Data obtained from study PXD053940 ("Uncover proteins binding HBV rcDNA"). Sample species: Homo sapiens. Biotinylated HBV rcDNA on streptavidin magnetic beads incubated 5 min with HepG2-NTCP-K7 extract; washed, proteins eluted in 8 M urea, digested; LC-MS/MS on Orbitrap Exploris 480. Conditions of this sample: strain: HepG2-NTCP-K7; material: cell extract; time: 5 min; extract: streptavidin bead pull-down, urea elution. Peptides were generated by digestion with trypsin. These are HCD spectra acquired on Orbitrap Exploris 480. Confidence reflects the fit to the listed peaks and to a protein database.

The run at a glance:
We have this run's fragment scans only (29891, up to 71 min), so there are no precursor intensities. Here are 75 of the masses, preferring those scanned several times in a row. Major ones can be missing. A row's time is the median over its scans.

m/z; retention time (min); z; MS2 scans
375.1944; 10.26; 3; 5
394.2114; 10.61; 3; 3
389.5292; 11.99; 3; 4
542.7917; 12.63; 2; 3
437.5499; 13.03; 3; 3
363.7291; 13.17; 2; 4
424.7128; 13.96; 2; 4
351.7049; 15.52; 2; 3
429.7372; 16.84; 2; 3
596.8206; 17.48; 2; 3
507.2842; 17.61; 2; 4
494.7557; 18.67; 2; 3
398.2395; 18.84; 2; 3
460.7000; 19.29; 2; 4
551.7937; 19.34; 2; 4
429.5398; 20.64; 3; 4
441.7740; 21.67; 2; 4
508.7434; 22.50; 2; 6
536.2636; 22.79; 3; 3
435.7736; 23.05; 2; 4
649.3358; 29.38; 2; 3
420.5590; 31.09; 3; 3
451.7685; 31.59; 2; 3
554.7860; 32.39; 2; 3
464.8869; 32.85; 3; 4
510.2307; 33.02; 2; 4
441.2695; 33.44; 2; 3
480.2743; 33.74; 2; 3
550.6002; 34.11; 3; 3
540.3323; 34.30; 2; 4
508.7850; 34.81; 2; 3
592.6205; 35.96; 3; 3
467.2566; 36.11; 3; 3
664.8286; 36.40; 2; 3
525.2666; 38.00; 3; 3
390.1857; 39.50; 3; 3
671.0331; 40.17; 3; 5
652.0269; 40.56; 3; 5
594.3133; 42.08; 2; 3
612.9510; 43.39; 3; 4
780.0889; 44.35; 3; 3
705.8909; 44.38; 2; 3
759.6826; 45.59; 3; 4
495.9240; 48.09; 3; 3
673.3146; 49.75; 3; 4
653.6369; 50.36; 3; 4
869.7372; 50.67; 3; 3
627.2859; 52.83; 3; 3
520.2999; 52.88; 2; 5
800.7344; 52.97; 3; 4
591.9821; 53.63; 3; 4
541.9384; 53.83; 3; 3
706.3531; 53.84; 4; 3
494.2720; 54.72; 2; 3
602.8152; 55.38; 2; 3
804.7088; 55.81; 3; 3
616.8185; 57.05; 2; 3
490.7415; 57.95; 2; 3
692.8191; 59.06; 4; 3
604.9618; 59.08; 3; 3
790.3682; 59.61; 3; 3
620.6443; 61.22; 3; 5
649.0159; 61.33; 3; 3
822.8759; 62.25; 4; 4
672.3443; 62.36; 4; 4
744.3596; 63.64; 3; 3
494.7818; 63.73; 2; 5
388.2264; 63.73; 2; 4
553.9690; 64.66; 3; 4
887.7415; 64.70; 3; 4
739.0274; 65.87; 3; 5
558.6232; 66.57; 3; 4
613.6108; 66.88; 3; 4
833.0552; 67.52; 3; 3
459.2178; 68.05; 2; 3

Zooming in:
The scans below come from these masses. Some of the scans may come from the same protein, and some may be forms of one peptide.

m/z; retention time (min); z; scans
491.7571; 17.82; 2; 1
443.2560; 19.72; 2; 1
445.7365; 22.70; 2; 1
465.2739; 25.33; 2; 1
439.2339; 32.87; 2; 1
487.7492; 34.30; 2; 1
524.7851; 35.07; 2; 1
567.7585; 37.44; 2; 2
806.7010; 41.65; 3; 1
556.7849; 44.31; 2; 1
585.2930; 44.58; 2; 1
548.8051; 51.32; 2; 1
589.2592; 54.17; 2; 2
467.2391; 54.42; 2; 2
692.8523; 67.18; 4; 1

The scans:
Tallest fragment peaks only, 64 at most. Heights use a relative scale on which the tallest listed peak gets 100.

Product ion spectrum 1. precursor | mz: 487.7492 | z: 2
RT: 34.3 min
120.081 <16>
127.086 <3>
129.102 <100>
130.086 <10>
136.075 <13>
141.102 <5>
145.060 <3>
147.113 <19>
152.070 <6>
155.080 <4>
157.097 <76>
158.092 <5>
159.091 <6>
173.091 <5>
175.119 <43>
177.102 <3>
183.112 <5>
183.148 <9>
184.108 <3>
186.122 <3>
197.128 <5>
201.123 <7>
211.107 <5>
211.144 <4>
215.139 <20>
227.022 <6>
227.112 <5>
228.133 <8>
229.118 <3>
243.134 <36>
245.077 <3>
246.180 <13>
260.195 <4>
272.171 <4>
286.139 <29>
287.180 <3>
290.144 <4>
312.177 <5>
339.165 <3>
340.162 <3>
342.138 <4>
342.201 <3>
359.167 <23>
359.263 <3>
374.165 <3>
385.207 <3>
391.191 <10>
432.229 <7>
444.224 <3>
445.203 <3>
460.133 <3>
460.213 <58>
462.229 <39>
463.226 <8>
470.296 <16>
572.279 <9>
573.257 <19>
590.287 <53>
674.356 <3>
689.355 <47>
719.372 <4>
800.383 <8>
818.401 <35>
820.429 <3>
Fragment assignments:
  175.119 y1 +R
  290.144 y2 +D
  391.191 y3 +T
  462.229 y4 +A
  590.287 y5 +Q
  689.355 y6 +V
  818.401 y7 +E
  157.097 b1 +[Carbamyl]-L
  286.139 b2 +E
  385.207 b3 +V
  800.383 b7
  158.092 y1-NH3
  374.165 y3-NH3
  444.224 y4-H2O
  445.203 y4-NH3
  572.279 y5-H2O
  573.257 y5-NH3
  129.102 a1
  155.080 internal AT-H2O
  173.091 internal AT
  201.123 internal EV-CO
  211.107 internal EV-H2O
  228.133 internal VQ
  229.118 internal EV
Ranked matches:
1. [Carbamyl]-LEVQATDR [probable, 90%]

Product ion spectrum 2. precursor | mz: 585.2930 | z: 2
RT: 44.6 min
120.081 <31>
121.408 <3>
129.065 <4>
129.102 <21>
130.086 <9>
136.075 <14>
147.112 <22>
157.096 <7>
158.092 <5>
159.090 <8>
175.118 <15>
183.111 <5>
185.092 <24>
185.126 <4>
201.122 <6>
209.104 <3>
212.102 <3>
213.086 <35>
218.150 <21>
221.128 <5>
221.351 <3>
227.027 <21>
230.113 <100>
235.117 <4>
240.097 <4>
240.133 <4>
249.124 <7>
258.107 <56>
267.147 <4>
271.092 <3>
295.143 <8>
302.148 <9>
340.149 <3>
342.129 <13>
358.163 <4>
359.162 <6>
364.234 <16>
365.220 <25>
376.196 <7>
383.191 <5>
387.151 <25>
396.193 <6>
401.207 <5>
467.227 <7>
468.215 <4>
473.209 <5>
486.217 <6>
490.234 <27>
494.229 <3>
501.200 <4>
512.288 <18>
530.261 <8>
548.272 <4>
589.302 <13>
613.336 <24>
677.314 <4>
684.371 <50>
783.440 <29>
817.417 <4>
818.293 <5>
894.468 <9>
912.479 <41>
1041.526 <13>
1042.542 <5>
Fragment assignments:
  147.112 y1 +K
  218.150 y2 +A
  365.220 y3 +F
  512.288 y4 +F
  613.336 y5 +T
  684.371 y6 +A
  783.440 y7 +V
  912.479 y8 +E
  1041.526 y9 +E
  129.065 b1 +[Carbamidomethyl]-A
  258.107 b2 +E
  387.151 b3 +E
  486.217 b4 +V
  129.102 y1-H2O
  130.086 y1-NH3
  201.122 y2-NH3
  894.468 y8-H2O
  240.097 b2-H2O
  468.215 b4-H2O
  230.113 a2
  359.162 a3
  221.128 internal TF-CO
  249.124 internal TF
  267.147 internal FF-CO
  295.143 internal FF
  340.149 internal EEV-H2O
  358.163 internal EEV
  396.193 internal TFF
  467.227 internal ATFF
  120.081 imm F
Ranked matches:
1. [Carbamidomethyl]-AEEVATFFAK [favoured, 80%]

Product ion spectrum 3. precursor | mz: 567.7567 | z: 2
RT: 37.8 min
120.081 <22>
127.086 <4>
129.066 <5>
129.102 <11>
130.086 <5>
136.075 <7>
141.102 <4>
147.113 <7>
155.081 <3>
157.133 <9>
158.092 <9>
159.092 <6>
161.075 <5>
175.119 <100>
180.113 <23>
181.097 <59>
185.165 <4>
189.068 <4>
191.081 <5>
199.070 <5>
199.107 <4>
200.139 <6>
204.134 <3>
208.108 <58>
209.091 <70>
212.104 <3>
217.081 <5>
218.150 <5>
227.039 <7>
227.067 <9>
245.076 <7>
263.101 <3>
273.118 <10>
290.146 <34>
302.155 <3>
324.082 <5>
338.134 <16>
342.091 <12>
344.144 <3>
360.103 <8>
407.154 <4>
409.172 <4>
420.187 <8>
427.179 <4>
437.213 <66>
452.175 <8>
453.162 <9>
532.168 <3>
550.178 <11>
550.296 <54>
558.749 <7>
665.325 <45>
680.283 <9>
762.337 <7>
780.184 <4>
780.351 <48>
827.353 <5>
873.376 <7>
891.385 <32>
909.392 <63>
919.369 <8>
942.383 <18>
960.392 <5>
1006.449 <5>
Fragment assignments:
  175.119 y1 +R
  290.146 y2 +D
  437.213 y3 +F
  550.296 y4 +L
  665.325 y5 +D
  780.351 y6 +D
  909.392 y7 +E
  1006.449 y8 +P
  960.392 b8
  158.092 y1-NH3
  273.118 y2-NH3
  420.187 y3-NH3
  762.337 y6-H2O
  891.385 y7-H2O
  208.108 b2-H2O
  209.091 b2-NH3
  338.134 b3-NH3
  452.175 b4-H2O
  453.162 b4-NH3
  680.283 b6-H2O
  827.353 b7-H2O
  942.383 b8-H2O
  558.749 parent-H2O²⁺
  217.081 internal ED-CO
  227.067 internal ED-H2O
  245.076 internal ED
  263.101 internal FD
  342.091 internal EDD-H2O
  344.144 internal DDL
  360.103 internal EDD
  120.081 imm F
Ranked matches:
1. QPEDDLFDR [secure, 99%]

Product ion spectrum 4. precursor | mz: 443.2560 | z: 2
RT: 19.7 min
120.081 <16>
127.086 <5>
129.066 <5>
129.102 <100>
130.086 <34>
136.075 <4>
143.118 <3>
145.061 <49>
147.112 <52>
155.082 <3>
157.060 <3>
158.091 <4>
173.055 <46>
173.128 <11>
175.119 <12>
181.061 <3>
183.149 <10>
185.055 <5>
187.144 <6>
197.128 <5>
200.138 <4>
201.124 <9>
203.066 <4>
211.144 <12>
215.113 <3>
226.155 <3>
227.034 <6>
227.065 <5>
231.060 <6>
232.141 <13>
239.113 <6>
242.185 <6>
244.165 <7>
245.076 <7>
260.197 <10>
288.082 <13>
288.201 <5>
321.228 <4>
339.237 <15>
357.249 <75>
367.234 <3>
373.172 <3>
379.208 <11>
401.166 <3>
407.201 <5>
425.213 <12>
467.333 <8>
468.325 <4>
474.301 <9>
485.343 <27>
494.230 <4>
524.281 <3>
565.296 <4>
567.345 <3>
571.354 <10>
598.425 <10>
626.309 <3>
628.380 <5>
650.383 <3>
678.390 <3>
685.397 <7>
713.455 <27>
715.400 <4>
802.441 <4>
Fragment assignments:
  147.112 y1 +K
  260.197 y2 +L
  357.249 y3 +P
  485.343 y4 +K
  598.425 y5 +I
  713.455 y6 +D
  173.055 b1 +[Carbamyl]-E
  288.082 b2 +D
  401.166 b3 +I
  626.309 b5 +KP
  129.102 y1-H2O
  130.086 y1-NH3
  242.185 y2-H2O
  339.237 y3-H2O
  467.333 y4-H2O
  145.061 a1
  373.172 a3
  183.149 internal PL-CO
  211.144 internal PL
  226.155 internal KP
Ranked matches:
1. [Carbamyl]-EDIKPLK [probable, 90%]

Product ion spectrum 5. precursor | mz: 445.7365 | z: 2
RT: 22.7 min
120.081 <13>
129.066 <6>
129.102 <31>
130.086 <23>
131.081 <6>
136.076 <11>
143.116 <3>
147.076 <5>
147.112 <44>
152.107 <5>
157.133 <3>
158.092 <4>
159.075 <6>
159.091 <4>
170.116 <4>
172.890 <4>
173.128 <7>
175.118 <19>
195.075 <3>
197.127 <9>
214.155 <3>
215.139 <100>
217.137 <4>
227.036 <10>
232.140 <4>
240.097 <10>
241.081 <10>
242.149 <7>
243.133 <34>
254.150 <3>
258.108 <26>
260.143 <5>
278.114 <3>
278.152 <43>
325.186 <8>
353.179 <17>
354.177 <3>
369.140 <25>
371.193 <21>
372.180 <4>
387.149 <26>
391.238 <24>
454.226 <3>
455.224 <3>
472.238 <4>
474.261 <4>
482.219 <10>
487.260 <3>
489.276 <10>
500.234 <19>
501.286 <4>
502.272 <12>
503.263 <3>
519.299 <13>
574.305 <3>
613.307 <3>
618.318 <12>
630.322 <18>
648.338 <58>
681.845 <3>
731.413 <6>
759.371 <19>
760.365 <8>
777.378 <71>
Fragment assignments:
  147.112 y1 +K
  278.152 y2 +M
  391.238 y3 +L
  519.299 y4 +Q
  648.338 y5 +E
  777.378 y6 +E
  243.133 b2 +LE
  372.180 b3 +E
  500.234 b4 +Q
  129.102 y1-H2O
  130.086 y1-NH3
  260.143 y2-H2O
  501.286 y4-H2O
  502.272 y4-NH3
  630.322 y5-H2O
  759.371 y6-H2O
  482.219 b4-H2O
  215.139 a2
  472.238 a4
  214.155 internal QL-CO
  240.097 internal EQ-H2O
  242.149 internal QL
  258.108 internal EQ
  353.179 internal EQL-H2O
  369.140 internal EEQ-H2O
  371.193 internal EQL
  387.149 internal EEQ
Ranked matches:
1. LEEQLMK [secure, 99%]

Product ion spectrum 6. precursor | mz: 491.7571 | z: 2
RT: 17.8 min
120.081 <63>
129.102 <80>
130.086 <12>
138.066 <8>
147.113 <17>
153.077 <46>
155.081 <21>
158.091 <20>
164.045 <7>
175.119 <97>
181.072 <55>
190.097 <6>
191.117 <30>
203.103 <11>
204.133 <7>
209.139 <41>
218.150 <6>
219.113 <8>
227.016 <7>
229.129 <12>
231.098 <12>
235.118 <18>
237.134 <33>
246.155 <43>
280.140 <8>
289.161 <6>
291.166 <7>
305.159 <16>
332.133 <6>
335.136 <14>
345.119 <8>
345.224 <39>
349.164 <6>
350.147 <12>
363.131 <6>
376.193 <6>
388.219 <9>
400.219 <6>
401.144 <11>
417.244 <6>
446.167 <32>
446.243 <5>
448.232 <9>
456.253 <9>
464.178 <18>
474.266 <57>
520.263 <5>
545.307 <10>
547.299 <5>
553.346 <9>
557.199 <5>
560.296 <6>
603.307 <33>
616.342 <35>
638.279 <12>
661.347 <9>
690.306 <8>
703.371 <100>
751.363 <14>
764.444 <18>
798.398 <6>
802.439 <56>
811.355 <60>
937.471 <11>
Fragment assignments:
  175.119 y1 +R
  417.244 y3 +LE
  545.307 y4 +Q
  616.342 y5 +A
  703.371 y6 +S
  802.439 y7 +V
  181.072 b1 +[Carbamyl]-H
  280.140 b2 +V
  158.091 y1-NH3
  400.219 y3-NH3
  349.164 b3-H2O
  661.347 b6-H2O
  153.077 a1
Ranked matches:
1. [Carbamyl]-HVSAQLER [probable, 90%]

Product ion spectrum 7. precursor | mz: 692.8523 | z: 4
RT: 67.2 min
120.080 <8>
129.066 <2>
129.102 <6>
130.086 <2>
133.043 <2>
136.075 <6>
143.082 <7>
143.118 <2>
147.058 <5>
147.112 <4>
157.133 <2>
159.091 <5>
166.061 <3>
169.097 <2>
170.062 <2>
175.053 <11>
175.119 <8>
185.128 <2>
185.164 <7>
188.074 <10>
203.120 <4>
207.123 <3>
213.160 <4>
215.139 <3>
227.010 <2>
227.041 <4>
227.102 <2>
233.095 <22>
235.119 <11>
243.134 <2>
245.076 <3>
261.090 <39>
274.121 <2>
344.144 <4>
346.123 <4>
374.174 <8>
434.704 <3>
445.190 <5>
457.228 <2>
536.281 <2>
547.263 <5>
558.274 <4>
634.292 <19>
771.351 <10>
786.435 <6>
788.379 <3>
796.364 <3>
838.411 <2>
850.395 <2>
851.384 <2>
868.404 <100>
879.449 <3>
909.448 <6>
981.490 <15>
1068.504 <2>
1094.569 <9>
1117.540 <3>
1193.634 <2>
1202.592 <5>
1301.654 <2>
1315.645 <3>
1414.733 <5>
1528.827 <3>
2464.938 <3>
Fragment assignments:
  175.119 y1 +R
  547.263 y4 +GWE
  634.292 y5 +S
  771.351 y6 +H
  868.404 y7 +P
  434.704 y7²⁺
  981.490 y8 +I
  1094.569 y9 +I
  1193.634 y10 +V
  261.090 b2 +ME
  374.174 b3 +I
  796.364 b7
  909.448 b8 +L
  1117.540 b10 +HA
  788.379 b14²⁺
  850.395 y7-H2O
  851.384 y7-NH3
  233.095 a2
  157.133 internal AL-CO
  185.128 internal AL
  185.164 internal IV-CO
  207.123 internal PH-CO
  213.160 internal IV
  215.139 internal LT
  235.119 internal PH
  243.134 internal EI
  245.076 internal DE
  344.144 internal DEV
  346.123 internal TDE
  445.190 internal TDEV
  457.228 internal EIVD
  159.091 imm W
Ranked matches:
1. MEIVDHALHALTDEVIIPHSGWER [secure, 99%]

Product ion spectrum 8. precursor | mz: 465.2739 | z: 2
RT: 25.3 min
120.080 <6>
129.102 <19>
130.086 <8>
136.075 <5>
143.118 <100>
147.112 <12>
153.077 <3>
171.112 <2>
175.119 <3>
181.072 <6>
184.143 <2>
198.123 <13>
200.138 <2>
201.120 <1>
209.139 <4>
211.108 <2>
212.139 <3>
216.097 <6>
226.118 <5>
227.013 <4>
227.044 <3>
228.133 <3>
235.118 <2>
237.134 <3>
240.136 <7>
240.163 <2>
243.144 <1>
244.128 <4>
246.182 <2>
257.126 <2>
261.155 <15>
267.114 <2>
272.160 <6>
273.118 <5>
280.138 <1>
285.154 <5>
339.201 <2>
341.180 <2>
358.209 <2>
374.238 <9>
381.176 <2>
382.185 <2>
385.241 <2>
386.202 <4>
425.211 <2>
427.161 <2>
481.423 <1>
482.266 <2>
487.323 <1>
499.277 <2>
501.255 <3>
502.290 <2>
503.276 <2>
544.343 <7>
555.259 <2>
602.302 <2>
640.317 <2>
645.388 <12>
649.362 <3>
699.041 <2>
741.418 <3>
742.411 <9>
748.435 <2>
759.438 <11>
Fragment assignments:
  147.112 y1 +K
  261.155 y2 +N
  374.238 y3 +L
  487.323 y4 +I
  544.343 y5 +G
  645.388 y6 +T
  759.438 y7 +N
  171.112 b1 +[Carbamidomethyl]-L
  285.154 b2 +N
  386.202 b3 +T
  129.102 y1-H2O
  130.086 y1-NH3
  243.144 y2-H2O
  244.128 y2-NH3
  741.418 y7-H2O
  742.411 y7-NH3
  425.211 b4-H2O
  143.118 a1
  358.209 a3
  200.138 internal LN-CO
  216.097 internal NT
  228.133 internal LN
  272.160 internal TGI
  273.118 internal NTG
  385.241 internal TGIL
Ranked matches:
1. [Carbamidomethyl]-LNTGILNK [probable, 90%]

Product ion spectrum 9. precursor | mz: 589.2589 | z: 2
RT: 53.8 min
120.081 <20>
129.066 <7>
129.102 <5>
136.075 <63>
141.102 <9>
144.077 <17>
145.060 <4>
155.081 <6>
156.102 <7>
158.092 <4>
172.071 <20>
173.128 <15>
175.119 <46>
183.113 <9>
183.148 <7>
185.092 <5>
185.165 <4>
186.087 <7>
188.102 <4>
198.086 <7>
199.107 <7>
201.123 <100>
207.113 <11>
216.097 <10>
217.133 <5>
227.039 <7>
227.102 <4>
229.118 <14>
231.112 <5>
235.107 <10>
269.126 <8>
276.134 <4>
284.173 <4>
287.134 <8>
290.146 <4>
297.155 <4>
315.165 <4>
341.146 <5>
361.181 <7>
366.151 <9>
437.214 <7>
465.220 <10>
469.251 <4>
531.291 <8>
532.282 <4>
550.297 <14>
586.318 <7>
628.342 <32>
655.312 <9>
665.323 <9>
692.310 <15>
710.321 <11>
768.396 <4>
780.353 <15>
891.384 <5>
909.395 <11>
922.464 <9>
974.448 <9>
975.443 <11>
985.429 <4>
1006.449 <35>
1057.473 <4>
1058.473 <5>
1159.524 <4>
Compared with scan 3, this peptide measures about 43.00 Da heavier. The peaks in common include scan 3's y1, y2, y3, y4, y5, y6, y7 and y8.
Fragment assignments:
  175.119 y1 +R
  290.146 y2 +D
  437.214 y3 +F
  550.297 y4 +L
  665.323 y5 +D
  780.353 y6 +D
  909.395 y7 +E
  1006.449 y8 +P
  172.071 b1 +[Carbamyl]-Q
  269.126 b2 +P
  158.092 y1-NH3
  532.282 y4-H2O
  891.384 y7-H2O
  144.077 a1
  120.081 imm F
Ranked matches:
1. [Carbamyl]-QPEDDLFDR [probable, 90%]

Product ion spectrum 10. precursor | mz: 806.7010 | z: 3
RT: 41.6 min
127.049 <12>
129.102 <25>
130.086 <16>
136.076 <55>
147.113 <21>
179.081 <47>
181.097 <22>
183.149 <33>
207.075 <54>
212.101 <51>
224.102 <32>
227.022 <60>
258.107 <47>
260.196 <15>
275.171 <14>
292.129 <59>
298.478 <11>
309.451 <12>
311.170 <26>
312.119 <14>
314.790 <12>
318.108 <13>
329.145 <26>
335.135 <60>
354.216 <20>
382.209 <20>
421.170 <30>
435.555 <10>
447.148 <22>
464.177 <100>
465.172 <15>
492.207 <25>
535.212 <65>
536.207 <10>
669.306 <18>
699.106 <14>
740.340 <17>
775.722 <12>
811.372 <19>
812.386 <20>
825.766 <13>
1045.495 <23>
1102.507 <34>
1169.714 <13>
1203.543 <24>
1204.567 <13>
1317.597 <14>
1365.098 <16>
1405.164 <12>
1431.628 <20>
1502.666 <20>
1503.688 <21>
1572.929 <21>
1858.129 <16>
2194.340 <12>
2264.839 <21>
Fragment assignments:
  147.113 y1 +K
  275.171 y3 +GA
  669.306 y6 +SC[Carbamidomethyl]F
  740.340 y7 +A
  811.372 y8 +A
  1045.495 y10 +PH
  1102.507 y11 +G
  1203.543 y12 +T
  1317.597 y13 +N
  1431.628 y14 +N
  1502.666 y15 +A
  207.075 b1 +[Carbamyl]-Y
  335.135 b2 +Q
  464.177 b3 +E
  535.212 b4 +A
  129.102 y1-H2O
  130.086 y1-NH3
  318.108 b2-NH3
  447.148 b3-NH3
  179.081 a1
  212.101 internal PN
  258.107 internal QE
  311.170 internal PNV
  329.145 internal QEA
  382.209 internal APNV
  136.076 imm Y
Ranked matches:
1. [Carbamyl]-YQEAAPNVANNTGPHAASC[Carbamidomethyl]FGAK [probable, 90%]

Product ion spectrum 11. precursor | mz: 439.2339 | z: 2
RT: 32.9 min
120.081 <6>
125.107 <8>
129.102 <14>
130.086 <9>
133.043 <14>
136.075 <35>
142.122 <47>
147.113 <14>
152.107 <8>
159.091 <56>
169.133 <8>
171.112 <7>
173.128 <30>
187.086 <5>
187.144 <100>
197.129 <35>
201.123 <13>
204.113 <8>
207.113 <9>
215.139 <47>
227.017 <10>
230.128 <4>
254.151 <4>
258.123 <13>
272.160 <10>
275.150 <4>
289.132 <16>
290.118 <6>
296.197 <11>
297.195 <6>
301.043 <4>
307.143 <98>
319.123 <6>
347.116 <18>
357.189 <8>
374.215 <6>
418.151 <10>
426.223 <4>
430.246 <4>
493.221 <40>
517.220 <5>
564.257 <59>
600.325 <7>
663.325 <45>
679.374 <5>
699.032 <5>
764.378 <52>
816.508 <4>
Fragment assignments:
  147.113 y1 +K
  307.143 y2 +C[Carbamidomethyl]
  493.221 y3 +W
  564.257 y4 +A
  663.325 y5 +V
  764.378 y6 +T
  215.139 b2 +IT
  129.102 y1-H2O
  130.086 y1-NH3
  289.132 y2-H2O
  290.118 y2-NH3
  197.129 b2-H2O
  296.197 b3-H2O
  187.144 a2
  171.112 internal VA
  173.128 internal TV-CO
  201.123 internal TV
  230.128 internal AW-CO
  254.151 internal TVA-H2O
  258.123 internal AW
  272.160 internal TVA
  319.123 internal WC[Carbamidomethyl]-CO
  347.116 internal WC[Carbamidomethyl]
  357.189 internal VAW
  418.151 internal AWC[Carbamidomethyl]
  517.220 internal VAWC[Carbamidomethyl]
  133.043 imm C(cam)
  159.091 imm W
Ranked matches:
1. ITVAWC[Carbamidomethyl]K [secure, 99%]

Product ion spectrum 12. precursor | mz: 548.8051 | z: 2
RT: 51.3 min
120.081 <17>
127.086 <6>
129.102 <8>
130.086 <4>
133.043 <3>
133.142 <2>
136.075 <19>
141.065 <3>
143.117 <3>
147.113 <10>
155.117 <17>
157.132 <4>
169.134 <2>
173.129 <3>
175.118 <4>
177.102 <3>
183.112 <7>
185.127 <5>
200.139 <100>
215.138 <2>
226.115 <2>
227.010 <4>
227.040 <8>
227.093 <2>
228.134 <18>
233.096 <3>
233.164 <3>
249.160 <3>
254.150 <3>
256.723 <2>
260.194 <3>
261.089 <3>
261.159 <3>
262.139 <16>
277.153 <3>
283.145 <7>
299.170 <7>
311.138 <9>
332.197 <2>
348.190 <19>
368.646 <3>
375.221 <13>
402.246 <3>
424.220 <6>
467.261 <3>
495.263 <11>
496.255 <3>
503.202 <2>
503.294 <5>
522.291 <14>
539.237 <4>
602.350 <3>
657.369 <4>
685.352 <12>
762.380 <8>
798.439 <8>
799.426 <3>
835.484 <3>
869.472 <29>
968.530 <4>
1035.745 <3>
Fragment assignments:
  147.113 y1 +K
  262.139 y2 +D
  375.221 y3 +I
  522.291 y4 +F
  685.352 y5 +Y
  798.439 y6 +L
  869.472 y7 +A
  968.530 y8 +V
  228.134 b2 +[Carbamidomethyl]-AV
  299.170 b3 +A
  129.102 y1-H2O
  130.086 y1-NH3
  200.139 a2
  157.132 internal AL-CO
  185.127 internal AL
  233.164 internal FI-CO
  249.160 internal LY-CO
  261.159 internal FI
  277.153 internal LY
  283.145 internal YF-CO
  311.138 internal YF
  348.190 internal ALY
  424.220 internal LYF
  120.081 imm F
  136.075 imm Y
Ranked matches:
1. [Carbamidomethyl]-AVALYFIDK [probable, 85%]

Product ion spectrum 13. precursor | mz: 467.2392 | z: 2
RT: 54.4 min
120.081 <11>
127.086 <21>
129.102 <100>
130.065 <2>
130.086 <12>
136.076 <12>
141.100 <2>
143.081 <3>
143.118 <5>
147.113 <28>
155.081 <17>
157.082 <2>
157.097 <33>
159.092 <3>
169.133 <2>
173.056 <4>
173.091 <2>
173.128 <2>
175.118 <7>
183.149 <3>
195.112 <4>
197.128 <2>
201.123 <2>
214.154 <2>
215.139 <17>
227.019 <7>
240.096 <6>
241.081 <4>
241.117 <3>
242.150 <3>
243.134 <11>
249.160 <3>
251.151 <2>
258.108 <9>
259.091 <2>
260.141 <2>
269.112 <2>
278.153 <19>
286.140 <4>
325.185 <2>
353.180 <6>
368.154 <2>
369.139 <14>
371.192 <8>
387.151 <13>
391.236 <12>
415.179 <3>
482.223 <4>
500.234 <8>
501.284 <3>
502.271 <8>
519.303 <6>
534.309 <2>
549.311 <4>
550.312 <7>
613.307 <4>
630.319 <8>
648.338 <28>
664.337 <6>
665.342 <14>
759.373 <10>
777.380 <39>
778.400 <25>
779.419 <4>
Relative to scan 5, the neutral mass is about 43.01 Da heavier. Shared peaks include that scan's y1, y2, y3, y5 and y6. Shifted by that mass: that scan's b2 to 286.140, b3 to 415.179.
Fragment assignments:
  147.113 y1 +K
  278.153 y2 +M
  391.236 y3 +L
  648.338 y5 +EQ
  777.380 y6 +E
  157.097 b1 +[Carbamyl]-L
  286.140 b2 +E
  415.179 b3 +E
  130.086 y1-NH3
  260.141 y2-H2O
  501.284 y4-H2O
  502.271 y4-NH3
  759.373 y6-H2O
  129.102 a1
  214.154 internal QL-CO
  240.096 internal EQ-H2O
  241.081 internal EE-H2O
  242.150 internal QL
  258.108 internal EQ
  259.091 internal EE
  353.180 internal EQL-H2O
  369.139 internal EEQ-H2O
  371.192 internal EQL
  387.151 internal EEQ
  500.234 internal EEQL
Ranked matches:
1. [Carbamyl]-LEEQLMK [probable, 85%]

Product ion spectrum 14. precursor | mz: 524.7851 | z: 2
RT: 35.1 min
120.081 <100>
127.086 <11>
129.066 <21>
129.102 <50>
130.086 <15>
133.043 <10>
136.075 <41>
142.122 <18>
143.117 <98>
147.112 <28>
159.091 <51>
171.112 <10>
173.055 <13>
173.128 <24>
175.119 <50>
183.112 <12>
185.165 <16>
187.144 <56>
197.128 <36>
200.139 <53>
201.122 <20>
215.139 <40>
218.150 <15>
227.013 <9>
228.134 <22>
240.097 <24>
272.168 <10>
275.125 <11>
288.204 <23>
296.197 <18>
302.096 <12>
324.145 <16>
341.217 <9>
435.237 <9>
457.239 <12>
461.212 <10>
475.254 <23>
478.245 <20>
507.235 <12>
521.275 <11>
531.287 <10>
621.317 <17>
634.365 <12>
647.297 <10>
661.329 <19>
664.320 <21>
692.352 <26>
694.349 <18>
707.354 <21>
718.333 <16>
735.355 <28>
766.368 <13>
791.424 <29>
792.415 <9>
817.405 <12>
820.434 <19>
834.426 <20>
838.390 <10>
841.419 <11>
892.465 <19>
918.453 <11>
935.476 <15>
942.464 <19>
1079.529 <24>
Relative to scan 11, this peptide measures about 171.10 Da heavier. Recurring here: scan 11's b2 and y1. Shifted by that mass: that scan's y2 to 478.245 (y3 here), y3 to 664.320 (y4 here), y4 to 735.355 (y5 here), y5 to 834.426 (y6 here), y6 to 935.476 (y7 here).
Fragment assignments:
  147.112 y1 +K
  478.245 y3 +C[Carbamidomethyl]K[Carbamyl]
  664.320 y4 +W
  735.355 y5 +A
  834.426 y6 +V
  935.476 y7 +T
  215.139 b2 +IT
  129.102 y1-H2O
  130.086 y1-NH3
  461.212 y3-NH3
  647.297 y4-NH3
  718.333 y5-NH3
  817.405 y6-NH3
  918.453 y7-NH3
  197.128 b2-H2O
  296.197 b3-H2O
  187.144 a2
  133.043 imm C(cam)
  159.091 imm W
Ranked matches:
1. ITVAWC[Carbamidomethyl]K[Carbamyl]K [probable, 90%]

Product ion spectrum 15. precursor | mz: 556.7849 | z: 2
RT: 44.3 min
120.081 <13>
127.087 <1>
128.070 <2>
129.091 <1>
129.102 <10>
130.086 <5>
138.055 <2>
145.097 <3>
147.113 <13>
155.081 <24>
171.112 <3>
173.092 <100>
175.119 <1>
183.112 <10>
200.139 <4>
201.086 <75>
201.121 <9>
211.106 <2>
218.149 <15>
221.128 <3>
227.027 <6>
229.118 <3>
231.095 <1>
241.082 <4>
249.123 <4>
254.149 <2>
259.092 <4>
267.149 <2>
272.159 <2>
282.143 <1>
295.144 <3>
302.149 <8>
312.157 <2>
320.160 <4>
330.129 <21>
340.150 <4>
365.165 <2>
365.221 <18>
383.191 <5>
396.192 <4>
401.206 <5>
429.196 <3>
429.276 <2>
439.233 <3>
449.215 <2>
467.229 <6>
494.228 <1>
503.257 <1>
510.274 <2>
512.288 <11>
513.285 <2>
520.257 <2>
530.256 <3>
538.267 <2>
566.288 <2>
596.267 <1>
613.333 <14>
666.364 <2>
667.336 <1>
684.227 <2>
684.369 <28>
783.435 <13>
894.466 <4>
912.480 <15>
Fragment assignments:
  147.113 y1 +K
  218.149 y2 +A
  365.221 y3 +F
  512.288 y4 +F
  613.333 y5 +T
  684.369 y6 +A
  783.435 y7 +V
  912.480 y8 +E
  201.086 b2 +AE
  330.129 b3 +E
  429.196 b4 +V
  129.102 y1-H2O
  130.086 y1-NH3
  200.139 y2-H2O
  201.121 y2-NH3
  666.364 y6-H2O
  894.466 y8-H2O
  173.092 a2
  171.112 internal VA
  211.106 internal EV-H2O
  221.128 internal TF-CO
  229.118 internal EV
  231.095 internal EE-CO
  241.082 internal EE-H2O
  249.123 internal TF
  254.149 internal VAT-H2O
  259.092 internal EE
  267.149 internal FF-CO
  272.159 internal VAT
  295.144 internal FF
  302.149 internal ATF-H2O
  320.160 internal ATF
  396.192 internal TFF
  467.229 internal ATFF
  120.081 imm F
Ranked matches:
1. AEEVATFFAK [secure, 99%]

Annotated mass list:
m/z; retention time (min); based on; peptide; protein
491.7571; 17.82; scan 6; [Carbamyl]-HVSAQLER; CTNND1
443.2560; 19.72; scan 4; [Carbamyl]-EDIKPLK; TOP1
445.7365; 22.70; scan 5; LEEQLMK; TOP1
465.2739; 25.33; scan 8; [Carbamidomethyl]-LNTGILNK; TOP1
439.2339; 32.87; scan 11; ITVAWC[Carbamidomethyl]K; TOP1
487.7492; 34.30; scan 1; [Carbamyl]-LEVQATDR; TOP1
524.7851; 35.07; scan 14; ITVAWC[Carbamidomethyl]K[Carbamyl]K; TOP1
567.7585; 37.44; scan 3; QPEDDLFDR; TOP1
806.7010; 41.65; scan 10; [Carbamyl]-YQEAAPNVANNTGPHAASC[Carbamidomethyl]FGAK; CTNND1
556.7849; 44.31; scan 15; AEEVATFFAK; TOP1
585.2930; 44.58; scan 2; [Carbamidomethyl]-AEEVATFFAK (uncertain); TOP1, if the peptide is right
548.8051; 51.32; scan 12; [Carbamidomethyl]-AVALYFIDK; TOP1 (or a close relative)
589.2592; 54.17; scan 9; [Carbamyl]-QPEDDLFDR; TOP1
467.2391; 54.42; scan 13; [Carbamyl]-LEEQLMK; TOP1
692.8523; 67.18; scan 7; MEIVDHALHALTDEVIIPHSGWER; CTNND1

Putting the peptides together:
- Scans 1, 3, 4, 5, 8, 9, 11, 12, 13, 14 and 15: 9 peptides of DNA topoisomerase 1 (TOP1, P11387). These scans cover residues 131-137, 253-262, 476-484, 559-575, 694-708 and 728-735 of its 765 residues. 1 of the peptides could also come from a close relative. Scan 2 may belong here too.
- Scans 6, 7 and 10: 3 peptides of Catenin delta-1 (CTNND1, O60716). These scans cover residues 36-43, 487-510 and 600-622 of its 968 residues.